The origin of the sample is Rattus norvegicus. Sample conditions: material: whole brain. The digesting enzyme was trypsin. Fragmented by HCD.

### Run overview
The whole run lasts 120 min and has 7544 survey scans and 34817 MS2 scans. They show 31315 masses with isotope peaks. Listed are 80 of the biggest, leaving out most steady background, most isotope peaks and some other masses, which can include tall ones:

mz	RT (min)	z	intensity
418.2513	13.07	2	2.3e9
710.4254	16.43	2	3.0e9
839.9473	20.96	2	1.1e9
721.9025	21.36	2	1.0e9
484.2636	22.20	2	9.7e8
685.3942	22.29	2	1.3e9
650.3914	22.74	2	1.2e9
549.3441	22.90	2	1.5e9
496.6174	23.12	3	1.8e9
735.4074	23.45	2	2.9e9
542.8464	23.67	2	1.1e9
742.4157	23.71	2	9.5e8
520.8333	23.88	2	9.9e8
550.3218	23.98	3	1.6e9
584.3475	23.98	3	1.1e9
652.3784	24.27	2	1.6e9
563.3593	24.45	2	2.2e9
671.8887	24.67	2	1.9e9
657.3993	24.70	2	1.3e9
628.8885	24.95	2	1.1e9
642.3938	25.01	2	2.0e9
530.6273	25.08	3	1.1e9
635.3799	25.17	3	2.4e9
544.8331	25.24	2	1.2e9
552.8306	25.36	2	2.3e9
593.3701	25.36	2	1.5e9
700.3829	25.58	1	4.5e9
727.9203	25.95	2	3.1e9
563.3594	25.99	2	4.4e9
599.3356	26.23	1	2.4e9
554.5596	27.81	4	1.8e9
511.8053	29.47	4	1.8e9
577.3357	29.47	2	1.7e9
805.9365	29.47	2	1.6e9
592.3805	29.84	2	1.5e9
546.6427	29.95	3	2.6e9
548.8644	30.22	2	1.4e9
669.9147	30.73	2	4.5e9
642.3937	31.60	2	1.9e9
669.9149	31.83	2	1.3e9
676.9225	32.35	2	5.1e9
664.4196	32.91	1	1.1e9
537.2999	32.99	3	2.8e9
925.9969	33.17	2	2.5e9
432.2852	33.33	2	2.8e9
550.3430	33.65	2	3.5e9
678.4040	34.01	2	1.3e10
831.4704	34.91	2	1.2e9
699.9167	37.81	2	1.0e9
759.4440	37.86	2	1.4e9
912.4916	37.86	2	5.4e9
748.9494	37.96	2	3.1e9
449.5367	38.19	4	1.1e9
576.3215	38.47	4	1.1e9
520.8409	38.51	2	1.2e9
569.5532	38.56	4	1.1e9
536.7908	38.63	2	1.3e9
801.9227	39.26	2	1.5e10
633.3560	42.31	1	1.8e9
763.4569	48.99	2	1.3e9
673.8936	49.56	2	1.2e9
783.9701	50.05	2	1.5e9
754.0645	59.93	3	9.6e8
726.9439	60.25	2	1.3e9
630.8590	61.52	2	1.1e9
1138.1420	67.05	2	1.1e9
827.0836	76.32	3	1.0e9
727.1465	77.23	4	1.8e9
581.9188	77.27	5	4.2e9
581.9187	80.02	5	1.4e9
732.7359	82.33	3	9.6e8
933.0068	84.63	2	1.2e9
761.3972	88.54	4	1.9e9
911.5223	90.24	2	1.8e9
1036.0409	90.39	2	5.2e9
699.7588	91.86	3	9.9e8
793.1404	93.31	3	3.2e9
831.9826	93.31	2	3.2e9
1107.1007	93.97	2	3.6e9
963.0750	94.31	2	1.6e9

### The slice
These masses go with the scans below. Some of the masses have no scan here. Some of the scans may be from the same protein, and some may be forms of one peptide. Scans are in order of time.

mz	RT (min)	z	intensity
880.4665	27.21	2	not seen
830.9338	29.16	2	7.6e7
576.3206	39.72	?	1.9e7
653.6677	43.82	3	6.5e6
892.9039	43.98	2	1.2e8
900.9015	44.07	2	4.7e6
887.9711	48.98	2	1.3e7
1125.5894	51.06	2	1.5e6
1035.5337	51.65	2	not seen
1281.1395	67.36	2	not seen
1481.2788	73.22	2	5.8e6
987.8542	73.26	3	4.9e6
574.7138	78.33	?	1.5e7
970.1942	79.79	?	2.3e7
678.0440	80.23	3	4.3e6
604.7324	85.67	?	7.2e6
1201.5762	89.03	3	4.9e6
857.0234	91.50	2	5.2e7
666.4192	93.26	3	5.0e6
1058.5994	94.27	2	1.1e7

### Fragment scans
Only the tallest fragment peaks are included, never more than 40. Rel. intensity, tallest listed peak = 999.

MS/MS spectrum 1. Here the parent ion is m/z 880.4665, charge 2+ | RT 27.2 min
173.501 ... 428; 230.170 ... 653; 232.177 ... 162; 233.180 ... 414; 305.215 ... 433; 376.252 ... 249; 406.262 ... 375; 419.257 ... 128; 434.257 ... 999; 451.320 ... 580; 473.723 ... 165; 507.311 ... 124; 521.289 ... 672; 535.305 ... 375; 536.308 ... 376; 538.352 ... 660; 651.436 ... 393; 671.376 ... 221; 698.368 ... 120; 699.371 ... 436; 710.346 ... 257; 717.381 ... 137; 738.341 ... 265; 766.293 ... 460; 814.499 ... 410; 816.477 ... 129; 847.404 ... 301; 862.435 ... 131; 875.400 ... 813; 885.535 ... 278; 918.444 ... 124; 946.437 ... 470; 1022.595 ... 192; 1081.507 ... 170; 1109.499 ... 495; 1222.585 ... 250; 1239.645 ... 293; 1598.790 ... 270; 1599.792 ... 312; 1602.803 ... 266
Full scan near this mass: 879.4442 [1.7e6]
Possible peptides:
* [TMTpro]-TDGC[Carbamidomethyl]HAYLSK[TMTpro] 0.99
Peak identities:
173.501 ... 428 <unknown>; 230.170 ... 653 <unknown>; 232.177 ... 162 <unknown>; 233.180 ... 414 <unknown>; 305.215 ... 433 <whole tag>; 376.252 ... 249 <unknown>; 406.262 ... 375 <b1>; 419.257 ... 128 <unknown>; 434.257 ... 999 <unknown>; 451.320 ... 580 <y1>; 473.723 ... 165 <b6++>; 507.311 ... 124 <unknown>; 521.289 ... 672 <b2>; 535.305 ... 375 <unknown>; 536.308 ... 376 <unknown>; 538.352 ... 660 <y2>; 651.436 ... 393 <y3>; 671.376 ... 221 <unknown>; 698.368 ... 120 <unknown>; 699.371 ... 436 <unknown>; 710.346 ... 257 <a4>; 717.381 ... 137 <unknown>; 738.341 ... 265 <b4>; 766.293 ... 460 <unknown>; 814.499 ... 410 <y4>; 816.477 ... 129 <unknown>; 847.404 ... 301 <a5>; 862.435 ... 131 <unknown>; 875.400 ... 813 <b5>; 885.535 ... 278 <y5>; 918.444 ... 124 <a6>; 946.437 ... 470 <b6>; 1022.595 ... 192 <y6>; 1081.507 ... 170 <a7>; 1109.499 ... 495 <b7>; 1222.585 ... 250 <b8>; 1239.645 ... 293 <y8>; 1598.790 ... 270 <unknown>; 1599.792 ... 312 <unknown>; 1602.803 ... 266 <unknown>

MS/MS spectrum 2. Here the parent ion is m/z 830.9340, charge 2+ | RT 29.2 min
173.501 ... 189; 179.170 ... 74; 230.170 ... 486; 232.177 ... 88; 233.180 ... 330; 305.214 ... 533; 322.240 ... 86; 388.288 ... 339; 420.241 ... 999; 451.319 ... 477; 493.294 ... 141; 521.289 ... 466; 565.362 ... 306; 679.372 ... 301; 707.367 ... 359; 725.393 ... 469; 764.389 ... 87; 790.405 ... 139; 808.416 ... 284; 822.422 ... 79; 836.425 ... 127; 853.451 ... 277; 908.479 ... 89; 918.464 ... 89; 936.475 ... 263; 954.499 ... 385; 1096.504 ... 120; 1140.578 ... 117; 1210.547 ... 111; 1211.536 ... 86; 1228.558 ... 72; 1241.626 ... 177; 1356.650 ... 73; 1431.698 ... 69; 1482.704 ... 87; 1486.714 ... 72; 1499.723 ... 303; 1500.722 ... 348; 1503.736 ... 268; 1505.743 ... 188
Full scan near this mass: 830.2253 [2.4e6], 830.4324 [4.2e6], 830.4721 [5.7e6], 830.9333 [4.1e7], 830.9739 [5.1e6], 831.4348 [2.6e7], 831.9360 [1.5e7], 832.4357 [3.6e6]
Possible peptides:
* [TMTpro]-DTWTQC[Carbamidomethyl]NK[TMTpro] 0.99
Peak identities:
173.501 ... 189 <unknown>; 179.170 ... 74 <unknown>; 230.170 ... 486 <unknown>; 232.177 ... 88 <unknown>; 233.180 ... 330 <unknown>; 305.214 ... 533 <whole tag>; 322.240 ... 86 <unknown>; 388.288 ... 339 <unknown>; 420.241 ... 999 <b1>; 451.319 ... 477 <y1>; 493.294 ... 141 <a2>; 521.289 ... 466 <b2>; 565.362 ... 306 <y2>; 679.372 ... 301 <a3>; 707.367 ... 359 <b3>; 725.393 ... 469 <y3>; 764.389 ... 87 <unknown>; 790.405 ... 139 <b4-H2O>; 808.416 ... 284 <b4>; 822.422 ... 79 <p-NH3++>; 836.425 ... 127 <y4-NH3>; 853.451 ... 277 <y4>; 908.479 ... 89 <a5>; 918.464 ... 89 <b5-H2O>; 936.475 ... 263 <b5>; 954.499 ... 385 <y5>; 1096.504 ... 120 <b6>; 1140.578 ... 117 <y6>; 1210.547 ... 111 <b7>; 1211.536 ... 86 <unknown>; 1228.558 ... 72 <unknown>; 1241.626 ... 177 <y7>; 1356.650 ... 73 <unknown>; 1431.698 ... 69 <unknown>; 1482.704 ... 87 <unknown>; 1486.714 ... 72 <unknown>; 1499.723 ... 303 <unknown>; 1500.722 ... 348 <unknown>; 1503.736 ... 268 <unknown>; 1505.743 ... 188 <unknown>

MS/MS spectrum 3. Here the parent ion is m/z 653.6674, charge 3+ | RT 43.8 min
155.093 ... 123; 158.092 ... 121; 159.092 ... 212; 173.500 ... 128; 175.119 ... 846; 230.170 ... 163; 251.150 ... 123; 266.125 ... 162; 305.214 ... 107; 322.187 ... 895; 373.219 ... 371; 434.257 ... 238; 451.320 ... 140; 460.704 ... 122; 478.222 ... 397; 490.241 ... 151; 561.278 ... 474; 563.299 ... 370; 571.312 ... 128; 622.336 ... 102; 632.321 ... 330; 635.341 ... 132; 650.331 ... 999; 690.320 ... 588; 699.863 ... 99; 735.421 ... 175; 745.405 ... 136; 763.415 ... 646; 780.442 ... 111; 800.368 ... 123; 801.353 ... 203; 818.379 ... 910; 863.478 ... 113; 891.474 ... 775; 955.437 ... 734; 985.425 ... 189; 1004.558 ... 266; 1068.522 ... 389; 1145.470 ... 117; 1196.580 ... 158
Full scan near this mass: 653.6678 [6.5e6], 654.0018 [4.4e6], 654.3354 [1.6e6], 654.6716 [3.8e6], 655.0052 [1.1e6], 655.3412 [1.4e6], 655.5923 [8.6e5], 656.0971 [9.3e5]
Possible peptides:
* [TMTpro]-EESLQLHQEAWER 0.99
Peak identities:
155.093 ... 123 <unknown>; 158.092 ... 121 <y1-NH3>; 159.092 ... 212 <immonium W>; 173.500 ... 128 <unknown>; 175.119 ... 846 <y1>; 230.170 ... 163 <unknown>; 251.150 ... 123 <LH internal>; 266.125 ... 162 <HQ internal>; 305.214 ... 107 <whole tag>; 322.187 ... 895 <unknown>; 373.219 ... 371 <unknown>; 434.257 ... 238 <b1>; 451.320 ... 140 <unknown>; 460.704 ... 122 <unknown>; 478.222 ... 397 <y7++>; 490.241 ... 151 <y3>; 561.278 ... 474 <y4>; 563.299 ... 370 <b2>; 571.312 ... 128 <b7++>; 622.336 ... 102 <a3>; 632.321 ... 330 <b3-H2O>; 635.341 ... 132 <b8++>; 650.331 ... 999 <b3>; 690.320 ... 588 <y5>; 699.863 ... 99 <b9++>; 735.421 ... 175 <a4>; 745.405 ... 136 <b4-H2O>; 763.415 ... 646 <b4>; 780.442 ... 111 <unknown>; 800.368 ... 123 <y6-H2O>; 801.353 ... 203 <y6-NH3>; 818.379 ... 910 <y6>; 863.478 ... 113 <a5>; 891.474 ... 775 <b5>; 955.437 ... 734 <y7>; 985.425 ... 189 <unknown>; 1004.558 ... 266 <b6>; 1068.522 ... 389 <y8>; 1145.470 ... 117 <unknown>; 1196.580 ... 158 <y9>

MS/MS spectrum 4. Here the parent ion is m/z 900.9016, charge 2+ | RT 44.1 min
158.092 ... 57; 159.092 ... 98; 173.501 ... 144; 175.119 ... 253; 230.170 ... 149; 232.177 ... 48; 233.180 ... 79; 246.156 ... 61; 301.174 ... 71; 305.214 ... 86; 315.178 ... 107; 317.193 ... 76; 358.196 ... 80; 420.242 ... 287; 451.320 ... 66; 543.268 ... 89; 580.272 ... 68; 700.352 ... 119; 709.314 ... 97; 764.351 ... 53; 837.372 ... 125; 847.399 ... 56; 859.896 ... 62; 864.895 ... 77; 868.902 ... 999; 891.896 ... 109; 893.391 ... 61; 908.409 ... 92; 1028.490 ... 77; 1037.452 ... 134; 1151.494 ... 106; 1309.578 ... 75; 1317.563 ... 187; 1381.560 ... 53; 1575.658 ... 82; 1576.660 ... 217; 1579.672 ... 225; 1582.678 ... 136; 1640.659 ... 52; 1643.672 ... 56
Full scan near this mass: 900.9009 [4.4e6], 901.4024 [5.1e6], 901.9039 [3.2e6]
Possible peptides:
* [TMTpro]-DC[Carbamidomethyl]EQAENWM[Oxidation]AAR 0.98
Peak identities:
158.092 ... 57 <y1-NH3>; 159.092 ... 98 <immonium W>; 173.501 ... 144 <unknown>; 175.119 ... 253 <y1>; 230.170 ... 149 <unknown>; 232.177 ... 48 <unknown>; 233.180 ... 79 <unknown>; 246.156 ... 61 <y2>; 301.174 ... 71 <unknown>; 305.214 ... 86 <whole tag>; 315.178 ... 107 <unknown>; 317.193 ... 76 <y3>; 358.196 ... 80 <unknown>; 420.242 ... 287 <b1>; 451.320 ... 66 <unknown>; 543.268 ... 89 <unknown>; 580.272 ... 68 <b2>; 700.352 ... 119 <y6-CH4SO>; 709.314 ... 97 <b3>; 764.351 ... 53 <y6>; 837.372 ... 125 <b4>; 847.399 ... 56 <unknown>; 859.896 ... 62 <unknown>; 864.895 ... 77 <unknown>; 868.902 ... 999 <p-CH4SO++>; 891.896 ... 109 <p-H2O++>; 893.391 ... 61 <y7>; 908.409 ... 92 <b5>; 1028.490 ... 77 <y9-CH4SO>; 1037.452 ... 134 <b6>; 1151.494 ... 106 <b7>; 1309.578 ... 75 <unknown>; 1317.563 ... 187 <y11-CH4SO>; 1381.560 ... 53 <y11>; 1575.658 ... 82 <unknown>; 1576.660 ... 217 <unknown>; 1579.672 ... 225 <unknown>; 1582.678 ... 136 <unknown>; 1640.659 ... 52 <unknown>; 1643.672 ... 56 <unknown>

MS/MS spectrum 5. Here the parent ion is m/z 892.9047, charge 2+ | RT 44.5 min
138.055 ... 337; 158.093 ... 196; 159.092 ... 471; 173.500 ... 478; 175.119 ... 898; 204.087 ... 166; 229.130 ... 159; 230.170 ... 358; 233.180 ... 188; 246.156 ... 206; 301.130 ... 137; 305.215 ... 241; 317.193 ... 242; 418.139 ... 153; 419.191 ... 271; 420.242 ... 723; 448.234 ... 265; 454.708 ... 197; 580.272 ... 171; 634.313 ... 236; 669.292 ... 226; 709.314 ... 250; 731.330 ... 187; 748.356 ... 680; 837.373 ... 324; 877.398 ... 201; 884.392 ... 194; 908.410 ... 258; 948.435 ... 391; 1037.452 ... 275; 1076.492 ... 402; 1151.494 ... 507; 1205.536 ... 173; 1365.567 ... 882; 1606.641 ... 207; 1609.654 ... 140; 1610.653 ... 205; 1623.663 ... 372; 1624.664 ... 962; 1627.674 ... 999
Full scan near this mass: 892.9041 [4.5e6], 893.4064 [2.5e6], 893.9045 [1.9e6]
Against scan 4, this peptide measures about 15.99 Da lighter. Recurring here: scan 4's b3, b4, b5, b6, b7, y1, y2 and y3. Moved by the same mass: that scan's y6 to 748.356, y7 to 877.398, y11 to 1365.567.
Possible peptides:
* [TMTpro]-DC[Carbamidomethyl]EQAENWMAAR 0.99
Peak identities:
138.055 ... 337 <unknown>; 158.093 ... 196 <y1-NH3>; 159.092 ... 471 <immonium W>; 173.500 ... 478 <unknown>; 175.119 ... 898 <y1>; 204.087 ... 166 <unknown>; 229.130 ... 159 <y2-NH3>; 230.170 ... 358 <unknown>; 233.180 ... 188 <unknown>; 246.156 ... 206 <y2>; 301.130 ... 137 <NW internal>; 305.215 ... 241 <whole tag>; 317.193 ... 242 <y3>; 418.139 ... 153 <C[Carbamidomethyl]EQ internal>; 419.191 ... 271 <unknown>; 420.242 ... 723 <b1>; 448.234 ... 265 <y4>; 454.708 ... 197 <unknown>; 580.272 ... 171 <b2>; 634.313 ... 236 <y5>; 669.292 ... 226 <unknown>; 709.314 ... 250 <b3>; 731.330 ... 187 <y6-NH3>; 748.356 ... 680 <y6>; 837.373 ... 324 <b4>; 877.398 ... 201 <y7>; 884.392 ... 194 <p-NH3++>; 908.410 ... 258 <b5>; 948.435 ... 391 <y8>; 1037.452 ... 275 <b6>; 1076.492 ... 402 <y9>; 1151.494 ... 507 <b7>; 1205.536 ... 173 <y10>; 1365.567 ... 882 <y11>; 1606.641 ... 207 <unknown>; 1609.654 ... 140 <unknown>; 1610.653 ... 205 <unknown>; 1623.663 ... 372 <unknown>; 1624.664 ... 962 <unknown>; 1627.674 ... 999 <unknown>

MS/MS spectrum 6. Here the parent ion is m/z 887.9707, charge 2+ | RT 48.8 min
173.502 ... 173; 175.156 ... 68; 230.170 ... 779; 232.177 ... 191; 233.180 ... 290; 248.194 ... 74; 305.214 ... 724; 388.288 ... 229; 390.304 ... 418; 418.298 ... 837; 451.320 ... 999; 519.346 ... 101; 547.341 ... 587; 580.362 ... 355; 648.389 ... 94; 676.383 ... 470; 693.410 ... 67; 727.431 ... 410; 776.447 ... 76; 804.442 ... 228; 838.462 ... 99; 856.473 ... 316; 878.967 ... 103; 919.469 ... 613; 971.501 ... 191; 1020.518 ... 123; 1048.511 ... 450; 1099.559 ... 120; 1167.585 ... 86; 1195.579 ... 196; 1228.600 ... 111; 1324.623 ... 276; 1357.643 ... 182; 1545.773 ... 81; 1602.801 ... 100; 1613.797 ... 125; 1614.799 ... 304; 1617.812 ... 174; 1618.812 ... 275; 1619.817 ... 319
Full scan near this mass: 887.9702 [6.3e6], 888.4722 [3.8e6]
Possible peptides:
* [TMTpro]-LEEQDEFEK[TMTpro] 0.99
Peak identities:
173.502 ... 173 <unknown>; 175.156 ... 68 <unknown>; 230.170 ... 779 <unknown>; 232.177 ... 191 <unknown>; 233.180 ... 290 <unknown>; 248.194 ... 74 <unknown>; 305.214 ... 724 <whole tag>; 388.288 ... 229 <unknown>; 390.304 ... 418 <a1>; 418.298 ... 837 <b1>; 451.320 ... 999 <y1>; 519.346 ... 101 <a2>; 547.341 ... 587 <b2>; 580.362 ... 355 <y2>; 648.389 ... 94 <a3>; 676.383 ... 470 <b3>; 693.410 ... 67 <unknown>; 727.431 ... 410 <y3>; 776.447 ... 76 <a4>; 804.442 ... 228 <b4>; 838.462 ... 99 <y4-H2O>; 856.473 ... 316 <y4>; 878.967 ... 103 <p-H2O++>; 919.469 ... 613 <b5>; 971.501 ... 191 <y5>; 1020.518 ... 123 <a6>; 1048.511 ... 450 <b6>; 1099.559 ... 120 <y6>; 1167.585 ... 86 <a7>; 1195.579 ... 196 <b7>; 1228.600 ... 111 <y7>; 1324.623 ... 276 <b8>; 1357.643 ... 182 <y8>; 1545.773 ... 81 <unknown>; 1602.801 ... 100 <unknown>; 1613.797 ... 125 <unknown>; 1614.799 ... 304 <unknown>; 1617.812 ... 174 <unknown>; 1618.812 ... 275 <unknown>; 1619.817 ... 319 <unknown>

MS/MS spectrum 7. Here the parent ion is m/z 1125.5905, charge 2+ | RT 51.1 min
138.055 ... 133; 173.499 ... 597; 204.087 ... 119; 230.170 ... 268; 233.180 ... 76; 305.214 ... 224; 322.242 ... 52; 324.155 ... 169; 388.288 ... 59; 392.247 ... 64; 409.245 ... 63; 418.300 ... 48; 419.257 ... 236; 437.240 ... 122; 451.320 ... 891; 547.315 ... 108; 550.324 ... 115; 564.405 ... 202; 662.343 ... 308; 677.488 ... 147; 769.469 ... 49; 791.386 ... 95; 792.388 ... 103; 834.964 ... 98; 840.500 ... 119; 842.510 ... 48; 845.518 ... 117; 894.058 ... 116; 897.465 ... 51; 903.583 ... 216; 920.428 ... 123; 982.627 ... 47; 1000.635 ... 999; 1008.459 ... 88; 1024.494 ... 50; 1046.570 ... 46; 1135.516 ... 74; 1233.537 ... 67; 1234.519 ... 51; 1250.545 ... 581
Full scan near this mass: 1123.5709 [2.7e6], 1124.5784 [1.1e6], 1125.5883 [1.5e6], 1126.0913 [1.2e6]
Possible peptides:
* [TMTpro]-NQDEESQDPPELLK[TMTpro] 0.99
Peak identities:
138.055 ... 133 <unknown>; 173.499 ... 597 <unknown>; 204.087 ... 119 <unknown>; 230.170 ... 268 <unknown>; 233.180 ... 76 <unknown>; 305.214 ... 224 <whole tag>; 322.242 ... 52 <unknown>; 324.155 ... 169 <PPE internal>; 388.288 ... 59 <unknown>; 392.247 ... 64 <unknown>; 409.245 ... 63 <unknown>; 418.300 ... 48 <unknown>; 419.257 ... 236 <b1>; 437.240 ... 122 <PPEL internal>; 451.320 ... 891 <y1>; 547.315 ... 108 <b2>; 550.324 ... 115 <PPELL internal>; 564.405 ... 202 <y2>; 662.343 ... 308 <b3>; 677.488 ... 147 <y3>; 769.469 ... 49 <unknown>; 791.386 ... 95 <b4>; 792.388 ... 103 <unknown>; 834.964 ... 98 <unknown>; 840.500 ... 119 <unknown>; 842.510 ... 48 <unknown>; 845.518 ... 117 <unknown>; 894.058 ... 116 <unknown>; 897.465 ... 51 <unknown>; 903.583 ... 216 <y5>; 920.428 ... 123 <b5>; 982.627 ... 47 <y6-H2O>; 1000.635 ... 999 <y6>; 1008.459 ... 88 <unknown>; 1024.494 ... 50 <unknown>; 1046.570 ... 46 <unknown>; 1135.516 ... 74 <b7>; 1233.537 ... 67 <unknown>; 1234.519 ... 51 <unknown>; 1250.545 ... 581 <b8>

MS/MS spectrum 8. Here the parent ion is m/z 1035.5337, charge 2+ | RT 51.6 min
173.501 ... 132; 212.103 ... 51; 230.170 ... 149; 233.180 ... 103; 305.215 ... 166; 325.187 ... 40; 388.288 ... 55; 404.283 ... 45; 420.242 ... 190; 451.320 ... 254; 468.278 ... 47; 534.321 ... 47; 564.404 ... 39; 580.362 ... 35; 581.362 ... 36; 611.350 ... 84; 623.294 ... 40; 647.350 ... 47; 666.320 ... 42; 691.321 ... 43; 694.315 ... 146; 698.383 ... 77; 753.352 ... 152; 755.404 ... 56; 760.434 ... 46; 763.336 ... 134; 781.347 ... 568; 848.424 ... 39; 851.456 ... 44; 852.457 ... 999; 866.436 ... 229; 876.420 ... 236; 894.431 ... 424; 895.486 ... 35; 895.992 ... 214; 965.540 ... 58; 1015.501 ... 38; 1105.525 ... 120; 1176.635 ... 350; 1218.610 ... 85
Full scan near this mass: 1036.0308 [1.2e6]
Possible peptides:
* [TMTpro]-DC[Carbamidomethyl]NSIPNIPGSC[Carbamidomethyl]K[TMTpro] 0.99
Peak identities:
173.501 ... 132 <unknown>; 212.103 ... 51 <PN internal>; 230.170 ... 149 <unknown>; 233.180 ... 103 <unknown>; 305.215 ... 166 <whole tag>; 325.187 ... 40 <IPN internal>; 388.288 ... 55 <unknown>; 404.283 ... 45 <unknown>; 420.242 ... 190 <b1>; 451.320 ... 254 <y1>; 468.278 ... 47 <unknown>; 534.321 ... 47 <unknown>; 564.404 ... 39 <unknown>; 580.362 ... 35 <unknown>; 581.362 ... 36 <unknown>; 611.350 ... 84 <y2>; 623.294 ... 40 <unknown>; 647.350 ... 47 <unknown>; 666.320 ... 42 <a3>; 691.321 ... 43 <unknown>; 694.315 ... 146 <b3>; 698.383 ... 77 <y3>; 753.352 ... 152 <a4>; 755.404 ... 56 <y4>; 760.434 ... 46 <unknown>; 763.336 ... 134 <b4-H2O>; 781.347 ... 568 <b4>; 848.424 ... 39 <unknown>; 851.456 ... 44 <unknown>; 852.457 ... 999 <y5>; 866.436 ... 229 <a5>; 876.420 ... 236 <b5-H2O>; 894.431 ... 424 <b5>; 895.486 ... 35 <unknown>; 895.992 ... 214 <unknown>; 965.540 ... 58 <y6>; 1015.501 ... 38 <unknown>; 1105.525 ... 120 <b7>; 1176.635 ... 350 <y8>; 1218.610 ... 85 <b8>

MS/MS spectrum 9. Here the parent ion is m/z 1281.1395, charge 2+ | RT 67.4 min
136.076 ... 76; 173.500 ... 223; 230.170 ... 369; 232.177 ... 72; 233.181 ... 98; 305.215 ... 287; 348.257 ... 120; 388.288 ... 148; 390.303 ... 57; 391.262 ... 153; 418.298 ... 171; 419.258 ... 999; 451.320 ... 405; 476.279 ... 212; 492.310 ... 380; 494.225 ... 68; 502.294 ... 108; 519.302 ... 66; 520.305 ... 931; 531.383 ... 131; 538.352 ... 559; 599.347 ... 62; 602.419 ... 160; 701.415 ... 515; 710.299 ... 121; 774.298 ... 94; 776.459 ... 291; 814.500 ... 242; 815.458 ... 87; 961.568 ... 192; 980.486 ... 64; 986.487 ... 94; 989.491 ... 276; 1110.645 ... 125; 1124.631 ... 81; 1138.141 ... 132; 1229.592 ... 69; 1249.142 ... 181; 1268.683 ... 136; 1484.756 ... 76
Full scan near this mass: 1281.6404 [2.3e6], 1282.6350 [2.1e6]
Possible peptides:
* [TMTpro]-NTPPTM[Oxidation]DTDGSYFLYSK[TMTpro] 0.99
Peak identities:
136.076 ... 76 <immonium Y>; 173.500 ... 223 <unknown>; 230.170 ... 369 <unknown>; 232.177 ... 72 <unknown>; 233.181 ... 98 <unknown>; 305.215 ... 287 <whole tag>; 348.257 ... 120 <unknown>; 388.288 ... 148 <unknown>; 390.303 ... 57 <unknown>; 391.262 ... 153 <a1>; 418.298 ... 171 <unknown>; 419.258 ... 999 <b1>; 451.320 ... 405 <y1>; 476.279 ... 212 <unknown>; 492.310 ... 380 <a2>; 494.225 ... 68 <unknown>; 502.294 ... 108 <b2-H2O>; 519.302 ... 66 <unknown>; 520.305 ... 931 <b2>; 531.383 ... 131 <unknown>; 538.352 ... 559 <y2>; 599.347 ... 62 <b3-H2O>; 602.419 ... 160 <unknown>; 701.415 ... 515 <y3>; 710.299 ... 121 <unknown>; 774.298 ... 94 <unknown>; 776.459 ... 291 <unknown>; 814.500 ... 242 <y4>; 815.458 ... 87 <b5>; 961.568 ... 192 <y5>; 980.486 ... 64 <unknown>; 986.487 ... 94 <unknown>; 989.491 ... 276 <unknown>; 1110.645 ... 125 <unknown>; 1124.631 ... 81 <y6>; 1138.141 ... 132 <unknown>; 1229.592 ... 69 <b9-CH4SO>; 1249.142 ... 181 <p-CH4SO++>; 1268.683 ... 136 <y8>; 1484.756 ... 76 <y10>

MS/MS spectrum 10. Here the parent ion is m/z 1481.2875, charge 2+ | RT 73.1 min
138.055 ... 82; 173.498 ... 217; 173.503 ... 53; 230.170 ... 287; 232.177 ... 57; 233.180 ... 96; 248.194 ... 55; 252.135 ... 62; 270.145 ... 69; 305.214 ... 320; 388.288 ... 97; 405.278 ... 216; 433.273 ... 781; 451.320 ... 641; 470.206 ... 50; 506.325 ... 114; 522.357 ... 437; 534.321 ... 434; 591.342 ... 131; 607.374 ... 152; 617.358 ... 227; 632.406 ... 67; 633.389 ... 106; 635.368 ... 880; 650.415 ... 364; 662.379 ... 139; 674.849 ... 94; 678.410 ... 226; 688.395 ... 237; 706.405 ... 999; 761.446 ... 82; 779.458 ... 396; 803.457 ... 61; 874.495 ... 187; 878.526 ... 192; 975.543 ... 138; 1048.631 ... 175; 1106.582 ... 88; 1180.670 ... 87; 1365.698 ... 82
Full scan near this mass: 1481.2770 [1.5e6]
Possible peptides:
* [TMTpro]-QTTAPATMSTAASGTTMGLVEQAK[TMTpro] 0.90
Peak identities:
138.055 ... 82 <unknown>; 173.498 ... 217 <unknown>; 173.503 ... 53 <unknown>; 230.170 ... 287 <unknown>; 232.177 ... 57 <unknown>; 233.180 ... 96 <unknown>; 248.194 ... 55 <unknown>; 252.135 ... 62 <TAP-H2O internal>; 270.145 ... 69 <TAP internal>; 305.214 ... 320 <whole tag>; 388.288 ... 97 <unknown>; 405.278 ... 216 <a1>; 433.273 ... 781 <b1>; 451.320 ... 641 <y1>; 470.206 ... 50 <unknown>; 506.325 ... 114 <a2>; 522.357 ... 437 <y2>; 534.321 ... 434 <b2>; 591.342 ... 131 <unknown>; 607.374 ... 152 <a3>; 617.358 ... 227 <b3-H2O>; 632.406 ... 67 <y3-H2O>; 633.389 ... 106 <y3-NH3>; 635.368 ... 880 <b3>; 650.415 ... 364 <y3>; 662.379 ... 139 <unknown>; 674.849 ... 94 <unknown>; 678.410 ... 226 <a4>; 688.395 ... 237 <b4-H2O>; 706.405 ... 999 <b4>; 761.446 ... 82 <y4-H2O>; 779.458 ... 396 <y4>; 803.457 ... 61 <b5>; 874.495 ... 187 <b6>; 878.526 ... 192 <y5>; 975.543 ... 138 <b7>; 1048.631 ... 175 <y7>; 1106.582 ... 88 <b8>; 1180.670 ... 87 <unknown>; 1365.698 ... 82 <b11>

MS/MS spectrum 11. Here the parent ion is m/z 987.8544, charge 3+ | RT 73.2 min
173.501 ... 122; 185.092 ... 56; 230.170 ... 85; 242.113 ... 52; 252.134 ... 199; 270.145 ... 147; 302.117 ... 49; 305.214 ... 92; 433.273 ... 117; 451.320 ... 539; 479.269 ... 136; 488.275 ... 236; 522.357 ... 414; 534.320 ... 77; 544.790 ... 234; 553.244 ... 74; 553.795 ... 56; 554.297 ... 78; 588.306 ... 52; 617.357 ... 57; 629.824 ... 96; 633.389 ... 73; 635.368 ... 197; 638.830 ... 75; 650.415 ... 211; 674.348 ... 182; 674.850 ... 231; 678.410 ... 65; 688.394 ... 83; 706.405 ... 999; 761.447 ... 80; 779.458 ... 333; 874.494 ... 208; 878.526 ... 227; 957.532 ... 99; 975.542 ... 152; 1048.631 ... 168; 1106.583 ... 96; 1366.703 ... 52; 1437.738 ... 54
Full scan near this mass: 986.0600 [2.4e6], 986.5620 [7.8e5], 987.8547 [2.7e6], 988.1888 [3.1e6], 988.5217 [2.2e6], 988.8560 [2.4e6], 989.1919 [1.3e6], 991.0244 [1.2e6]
Same neutral mass as scan 10, at another charge and at about the same time. The peaks in common include scan 10's b7, b8, y1, y2, y3, y4, y5 and y7.
Possible peptides:
* [TMTpro]-QTTAPATMSTAASGTTMGLVEQAK[TMTpro] 0.99
Peak identities:
173.501 ... 122 <unknown>; 185.092 ... 56 <unknown>; 230.170 ... 85 <unknown>; 242.113 ... 52 <unknown>; 252.134 ... 199 <TAP-H2O internal>; 270.145 ... 147 <TAP internal>; 302.117 ... 49 <unknown>; 305.214 ... 92 <whole tag>; 433.273 ... 117 <b1>; 451.320 ... 539 <y1>; 479.269 ... 136 <unknown>; 488.275 ... 236 <unknown>; 522.357 ... 414 <y2>; 534.320 ... 77 <b2>; 544.790 ... 234 <unknown>; 553.244 ... 74 <unknown>; 553.795 ... 56 <unknown>; 554.297 ... 78 <unknown>; 588.306 ... 52 <unknown>; 617.357 ... 57 <b3-H2O>; 629.824 ... 96 <unknown>; 633.389 ... 73 <y3-NH3>; 635.368 ... 197 <b3>; 638.830 ... 75 <unknown>; 650.415 ... 211 <y3>; 674.348 ... 182 <unknown>; 674.850 ... 231 <unknown>; 678.410 ... 65 <a4>; 688.394 ... 83 <b4-H2O>; 706.405 ... 999 <b4>; 761.447 ... 80 <y4-H2O>; 779.458 ... 333 <y4>; 874.494 ... 208 <b6>; 878.526 ... 227 <y5>; 957.532 ... 99 <b7-H2O>; 975.542 ... 152 <b7>; 1048.631 ... 168 <y7>; 1106.583 ... 96 <b8>; 1366.703 ... 52 <unknown>; 1437.738 ... 54 <unknown>

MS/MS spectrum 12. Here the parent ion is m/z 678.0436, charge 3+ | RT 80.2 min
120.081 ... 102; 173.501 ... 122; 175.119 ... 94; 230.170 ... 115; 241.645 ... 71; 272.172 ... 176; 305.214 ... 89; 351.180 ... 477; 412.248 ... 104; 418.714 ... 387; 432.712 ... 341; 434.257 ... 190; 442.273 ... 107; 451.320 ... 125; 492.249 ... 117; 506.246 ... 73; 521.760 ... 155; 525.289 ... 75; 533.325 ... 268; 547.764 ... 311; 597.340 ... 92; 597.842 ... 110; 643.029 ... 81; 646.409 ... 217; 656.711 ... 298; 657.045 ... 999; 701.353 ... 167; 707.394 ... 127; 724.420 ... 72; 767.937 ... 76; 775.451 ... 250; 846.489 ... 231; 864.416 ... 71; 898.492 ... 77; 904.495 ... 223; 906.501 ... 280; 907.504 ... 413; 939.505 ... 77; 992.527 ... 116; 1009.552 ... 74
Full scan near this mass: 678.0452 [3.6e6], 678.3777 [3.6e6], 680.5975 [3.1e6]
Possible peptides:
* [TMTpro]-EVLEALGEVM[Oxidation]VNRPR 0.99
Peak identities:
120.081 ... 102 <unknown>; 173.501 ... 122 <unknown>; 175.119 ... 94 <y1>; 230.170 ... 115 <unknown>; 241.645 ... 71 <unknown>; 272.172 ... 176 <y2>; 305.214 ... 89 <whole tag>; 351.180 ... 477 <unknown>; 412.248 ... 104 <unknown>; 418.714 ... 387 <unknown>; 432.712 ... 341 <unknown>; 434.257 ... 190 <b1>; 442.273 ... 107 <unknown>; 451.320 ... 125 <unknown>; 492.249 ... 117 <unknown>; 506.246 ... 73 <unknown>; 521.760 ... 155 <unknown>; 525.289 ... 75 <y4-NH3>; 533.325 ... 268 <b2>; 547.764 ... 311 <unknown>; 597.340 ... 92 <unknown>; 597.842 ... 110 <unknown>; 643.029 ... 81 <unknown>; 646.409 ... 217 <b3>; 656.711 ... 298 <p-CH4SO+++>; 657.045 ... 999 <unknown>; 701.353 ... 167 <unknown>; 707.394 ... 127 <unknown>; 724.420 ... 72 <y6-CH4SO>; 767.937 ... 76 <unknown>; 775.451 ... 250 <b4>; 846.489 ... 231 <b5>; 864.416 ... 71 <unknown>; 898.492 ... 77 <unknown>; 904.495 ... 223 <unknown>; 906.501 ... 280 <unknown>; 907.504 ... 413 <unknown>; 939.505 ... 77 <unknown>; 992.527 ... 116 <unknown>; 1009.552 ... 74 <y9-CH4SO>

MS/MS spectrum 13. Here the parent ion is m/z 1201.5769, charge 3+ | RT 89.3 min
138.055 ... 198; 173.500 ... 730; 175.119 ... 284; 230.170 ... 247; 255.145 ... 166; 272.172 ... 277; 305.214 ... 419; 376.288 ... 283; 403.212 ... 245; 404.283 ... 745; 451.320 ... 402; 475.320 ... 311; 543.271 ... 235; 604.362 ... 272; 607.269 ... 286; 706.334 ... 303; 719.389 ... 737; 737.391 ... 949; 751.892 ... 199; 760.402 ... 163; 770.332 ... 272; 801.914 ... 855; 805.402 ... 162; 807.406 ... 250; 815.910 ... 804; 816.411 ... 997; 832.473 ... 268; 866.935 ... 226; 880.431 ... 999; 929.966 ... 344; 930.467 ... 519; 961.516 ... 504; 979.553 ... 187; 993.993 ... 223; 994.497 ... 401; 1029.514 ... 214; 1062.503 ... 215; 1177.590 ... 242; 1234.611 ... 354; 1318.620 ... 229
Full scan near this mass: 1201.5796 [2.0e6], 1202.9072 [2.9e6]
Possible peptides:
* [TMTpro]-VAEDLESEGLM[Oxidation]AEEVQAVQQQEVYGM[Oxidation]MPR 0.80
* [TMTpro]-VAEDLESEGLM[Oxidation]AEEVQAVQQQEVYGMM[Oxidation]PR 0.10
The doubt is over which residue is modified.
Peak identities (first sequence):
138.055 ... 198 <unknown>; 173.500 ... 730 <unknown>; 175.119 ... 284 <y1>; 230.170 ... 247 <unknown>; 255.145 ... 166 <y2-NH3>; 272.172 ... 277 <y2>; 305.214 ... 419 <whole tag>; 376.288 ... 283 <a1>; 403.212 ... 245 <y3>; 404.283 ... 745 <b1>; 451.320 ... 402 <unknown>; 475.320 ... 311 <b2>; 543.271 ... 235 <y5-CH4SO>; 604.362 ... 272 <b3>; 607.269 ... 286 <y5>; 706.334 ... 303 <y6-CH4SO>; 719.389 ... 737 <b4>; 737.391 ... 949 <unknown>; 751.892 ... 199 <unknown>; 760.402 ... 163 <unknown>; 770.332 ... 272 <y6>; 801.914 ... 855 <unknown>; 805.402 ... 162 <y7-CH4SO>; 807.406 ... 250 <unknown>; 815.910 ... 804 <unknown>; 816.411 ... 997 <unknown>; 832.473 ... 268 <b5>; 866.935 ... 226 <unknown>; 880.431 ... 999 <unknown>; 929.966 ... 344 <unknown>; 930.467 ... 519 <unknown>; 961.516 ... 504 <b6>; 979.553 ... 187 <unknown>; 993.993 ... 223 <unknown>; 994.497 ... 401 <unknown>; 1029.514 ... 214 <unknown>; 1062.503 ... 215 <y9-CH4SO>; 1177.590 ... 242 <b8>; 1234.611 ... 354 <b9>; 1318.620 ... 229 <y11-CH4SO>

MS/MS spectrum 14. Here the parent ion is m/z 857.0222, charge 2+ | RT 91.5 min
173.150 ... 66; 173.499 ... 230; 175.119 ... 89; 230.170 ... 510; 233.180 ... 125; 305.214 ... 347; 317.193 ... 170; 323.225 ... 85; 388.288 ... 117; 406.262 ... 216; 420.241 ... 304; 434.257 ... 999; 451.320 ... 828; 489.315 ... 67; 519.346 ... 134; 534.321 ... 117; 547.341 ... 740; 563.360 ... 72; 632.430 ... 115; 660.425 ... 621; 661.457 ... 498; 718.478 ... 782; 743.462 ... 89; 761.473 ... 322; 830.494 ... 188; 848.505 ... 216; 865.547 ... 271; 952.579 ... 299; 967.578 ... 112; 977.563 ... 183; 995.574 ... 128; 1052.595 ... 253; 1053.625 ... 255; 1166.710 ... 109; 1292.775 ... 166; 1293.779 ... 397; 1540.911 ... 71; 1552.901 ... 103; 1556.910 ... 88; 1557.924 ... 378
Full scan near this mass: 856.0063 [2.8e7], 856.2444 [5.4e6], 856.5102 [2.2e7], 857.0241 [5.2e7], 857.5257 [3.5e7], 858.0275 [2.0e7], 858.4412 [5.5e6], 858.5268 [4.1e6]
Possible peptides:
* [TMTpro]-ELLTSFGPLK[TMTpro] 0.99
Peak identities:
173.150 ... 66 <unknown>; 173.499 ... 230 <unknown>; 175.119 ... 89 <unknown>; 230.170 ... 510 <unknown>; 233.180 ... 125 <unknown>; 305.214 ... 347 <whole tag>; 317.193 ... 170 <unknown>; 323.225 ... 85 <unknown>; 388.288 ... 117 <unknown>; 406.262 ... 216 <a1>; 420.241 ... 304 <unknown>; 434.257 ... 999 <b1>; 451.320 ... 828 <y1>; 489.315 ... 67 <unknown>; 519.346 ... 134 <a2>; 534.321 ... 117 <unknown>; 547.341 ... 740 <b2>; 563.360 ... 72 <unknown>; 632.430 ... 115 <a3>; 660.425 ... 621 <b3>; 661.457 ... 498 <y3>; 718.478 ... 782 <y4>; 743.462 ... 89 <b4-H2O>; 761.473 ... 322 <b4>; 830.494 ... 188 <b5-H2O>; 848.505 ... 216 <b5>; 865.547 ... 271 <y5>; 952.579 ... 299 <y6>; 967.578 ... 112 <a6>; 977.563 ... 183 <b6-H2O>; 995.574 ... 128 <b6>; 1052.595 ... 253 <b7>; 1053.625 ... 255 <y7>; 1166.710 ... 109 <y8>; 1292.775 ... 166 <unknown>; 1293.779 ... 397 <unknown>; 1540.911 ... 71 <unknown>; 1552.901 ... 103 <unknown>; 1556.910 ... 88 <unknown>; 1557.924 ... 378 <unknown>

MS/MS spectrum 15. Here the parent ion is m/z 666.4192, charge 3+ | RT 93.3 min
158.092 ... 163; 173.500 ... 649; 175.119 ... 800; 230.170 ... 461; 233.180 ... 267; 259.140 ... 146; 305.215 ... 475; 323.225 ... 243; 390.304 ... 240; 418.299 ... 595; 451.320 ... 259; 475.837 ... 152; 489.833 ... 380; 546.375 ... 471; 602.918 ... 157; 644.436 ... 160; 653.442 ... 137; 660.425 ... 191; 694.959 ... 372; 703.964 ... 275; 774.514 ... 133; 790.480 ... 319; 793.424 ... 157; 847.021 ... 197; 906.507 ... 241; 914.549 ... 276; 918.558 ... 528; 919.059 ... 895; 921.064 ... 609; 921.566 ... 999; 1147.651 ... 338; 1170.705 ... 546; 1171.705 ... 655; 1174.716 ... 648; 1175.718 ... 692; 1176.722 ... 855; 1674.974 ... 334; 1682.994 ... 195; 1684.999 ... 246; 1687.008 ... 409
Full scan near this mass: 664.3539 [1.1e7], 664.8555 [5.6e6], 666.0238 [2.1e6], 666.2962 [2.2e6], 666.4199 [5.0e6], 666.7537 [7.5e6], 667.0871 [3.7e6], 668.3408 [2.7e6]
Possible peptides:
* [TMTpro]-LK[TMTpro]GAILTTMLATR 0.99
Peak identities:
158.092 ... 163 <y1-NH3>; 173.500 ... 649 <unknown>; 175.119 ... 800 <y1>; 230.170 ... 461 <unknown>; 233.180 ... 267 <unknown>; 259.140 ... 146 <y2-NH3>; 305.215 ... 475 <whole tag>; 323.225 ... 243 <unknown>; 390.304 ... 240 <a1>; 418.299 ... 595 <b1>; 451.320 ... 259 <unknown>; 475.837 ... 152 <unknown>; 489.833 ... 380 <b4++>; 546.375 ... 471 <b5++>; 602.918 ... 157 <b6++>; 644.436 ... 160 <b7-H2O++>; 653.442 ... 137 <b7++>; 660.425 ... 191 <unknown>; 694.959 ... 372 <b8-H2O++>; 703.964 ... 275 <b8++>; 774.514 ... 133 <unknown>; 790.480 ... 319 <y12++>; 793.424 ... 157 <y7>; 847.021 ... 197 <unknown>; 906.507 ... 241 <y8>; 914.549 ... 276 <unknown>; 918.558 ... 528 <unknown>; 919.059 ... 895 <unknown>; 921.064 ... 609 <unknown>; 921.566 ... 999 <unknown>; 1147.651 ... 338 <y11>; 1170.705 ... 546 <unknown>; 1171.705 ... 655 <unknown>; 1174.716 ... 648 <unknown>; 1175.718 ... 692 <unknown>; 1176.722 ... 855 <unknown>; 1674.974 ... 334 <unknown>; 1682.994 ... 195 <unknown>; 1684.999 ... 246 <unknown>; 1687.008 ... 409 <unknown>

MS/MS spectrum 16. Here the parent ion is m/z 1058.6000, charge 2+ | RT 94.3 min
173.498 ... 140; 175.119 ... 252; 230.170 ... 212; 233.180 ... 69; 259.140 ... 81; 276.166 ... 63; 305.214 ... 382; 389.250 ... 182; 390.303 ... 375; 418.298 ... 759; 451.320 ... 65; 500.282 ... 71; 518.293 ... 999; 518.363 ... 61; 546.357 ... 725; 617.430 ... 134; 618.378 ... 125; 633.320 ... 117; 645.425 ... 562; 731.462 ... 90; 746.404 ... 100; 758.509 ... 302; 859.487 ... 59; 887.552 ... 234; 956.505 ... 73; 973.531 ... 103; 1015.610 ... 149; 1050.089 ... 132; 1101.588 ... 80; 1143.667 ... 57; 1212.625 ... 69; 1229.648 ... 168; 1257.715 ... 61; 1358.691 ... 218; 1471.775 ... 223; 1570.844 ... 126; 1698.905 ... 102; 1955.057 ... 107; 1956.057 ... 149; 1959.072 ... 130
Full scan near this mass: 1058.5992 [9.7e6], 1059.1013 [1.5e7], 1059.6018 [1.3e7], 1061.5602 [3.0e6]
Possible peptides:
* [TMTpro]-LQVIEQQNIIDELTR 0.99
Peak identities:
173.498 ... 140 <unknown>; 175.119 ... 252 <y1>; 230.170 ... 212 <unknown>; 233.180 ... 69 <unknown>; 259.140 ... 81 <y2-NH3>; 276.166 ... 63 <y2>; 305.214 ... 382 <whole tag>; 389.250 ... 182 <y3>; 390.303 ... 375 <a1>; 418.298 ... 759 <b1>; 451.320 ... 65 <unknown>; 500.282 ... 71 <y4-H2O>; 518.293 ... 999 <y4>; 518.363 ... 61 <a2>; 546.357 ... 725 <b2>; 617.430 ... 134 <a3>; 618.378 ... 125 <unknown>; 633.320 ... 117 <y5>; 645.425 ... 562 <b3>; 731.462 ... 90 <unknown>; 746.404 ... 100 <y6>; 758.509 ... 302 <b4>; 859.487 ... 59 <y7>; 887.552 ... 234 <b5>; 956.505 ... 73 <y8-NH3>; 973.531 ... 103 <y8>; 1015.610 ... 149 <b6>; 1050.089 ... 132 <p-NH3++>; 1101.588 ... 80 <y9>; 1143.667 ... 57 <b7>; 1212.625 ... 69 <y10-NH3>; 1229.648 ... 168 <y10>; 1257.715 ... 61 <b8>; 1358.691 ... 218 <y11>; 1471.775 ... 223 <y12>; 1570.844 ... 126 <y13>; 1698.905 ... 102 <y14>; 1955.057 ... 107 <unknown>; 1956.057 ... 149 <unknown>; 1959.072 ... 130 <unknown>

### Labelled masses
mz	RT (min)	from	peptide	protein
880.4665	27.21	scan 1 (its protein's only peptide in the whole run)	[TMTpro]-TDGC[Carbamidomethyl]HAYLSK[TMTpro]	Cap1 (rests on one peptide)
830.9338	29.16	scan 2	[TMTpro]-DTWTQC[Carbamidomethyl]NK[TMTpro]	Adam22
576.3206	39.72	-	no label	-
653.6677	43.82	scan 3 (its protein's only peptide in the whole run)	[TMTpro]-EESLQLHQEAWER	Upf2 (rests on one peptide)
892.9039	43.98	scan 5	[TMTpro]-DC[Carbamidomethyl]EQAENWMAAR	Sptan1
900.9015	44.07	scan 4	[TMTpro]-DC[Carbamidomethyl]EQAENWM[Oxidation]AAR	Sptan1
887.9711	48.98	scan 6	[TMTpro]-LEEQDEFEK[TMTpro]	Sacm1l
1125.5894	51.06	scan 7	[TMTpro]-NQDEESQDPPELLK[TMTpro]	Abcf1
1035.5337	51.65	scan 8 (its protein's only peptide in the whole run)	[TMTpro]-DC[Carbamidomethyl]NSIPNIPGSC[Carbamidomethyl]K[TMTpro]	Ephb3 (rests on one peptide)
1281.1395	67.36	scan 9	[TMTpro]-NTPPTM[Oxidation]DTDGSYFLYSK[TMTpro]	Igg-2a (or a close relative)
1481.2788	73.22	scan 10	[TMTpro]-QTTAPATMSTAASGTTMGLVEQAK[TMTpro]	Camk2b
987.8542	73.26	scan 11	[TMTpro]-QTTAPATMSTAASGTTMGLVEQAK[TMTpro]	Camk2b
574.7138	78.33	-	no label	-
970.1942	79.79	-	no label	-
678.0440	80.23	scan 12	[TMTpro]-EVLEALGEVM[Oxidation]VNRPR	Abcf1
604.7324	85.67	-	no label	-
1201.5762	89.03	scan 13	[TMTpro]-VAEDLESEGLM[Oxidation]AEEVQAVQQQEVYGM[Oxidation]MPR (site uncertain)	Sptan1
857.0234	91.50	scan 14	[TMTpro]-ELLTSFGPLK[TMTpro]	U2af2
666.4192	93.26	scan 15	[TMTpro]-LK[TMTpro]GAILTTMLATR	Camk2b (or a close relative)
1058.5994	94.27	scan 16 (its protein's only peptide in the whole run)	[TMTpro]-LQVIEQQNIIDELTR	Jakmip2 (rests on one peptide)

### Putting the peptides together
- Scans 4, 5 and 13: 2 peptides of Spectrin alpha chain, non-erythrocytic 1 (Sptan1, P16086). These scans cover residues 1153-1181 and 1453-1464 of its 2472 residues.
- Scans 7 and 12: 2 peptides of ATP-binding cassette sub-family F member 1 (Abcf1, Q6MG08). These scans cover residues 584-597 and 824-838 of its 839 residues.
- Scans 10, 11 and 15: 2 peptides of Calcium/calmodulin-dependent protein kinase type II subunit beta (Camk2b, P08413). These scans cover residues 300-312 and 319-342 of its 542 residues. 1 of the peptides could also come from a close relative.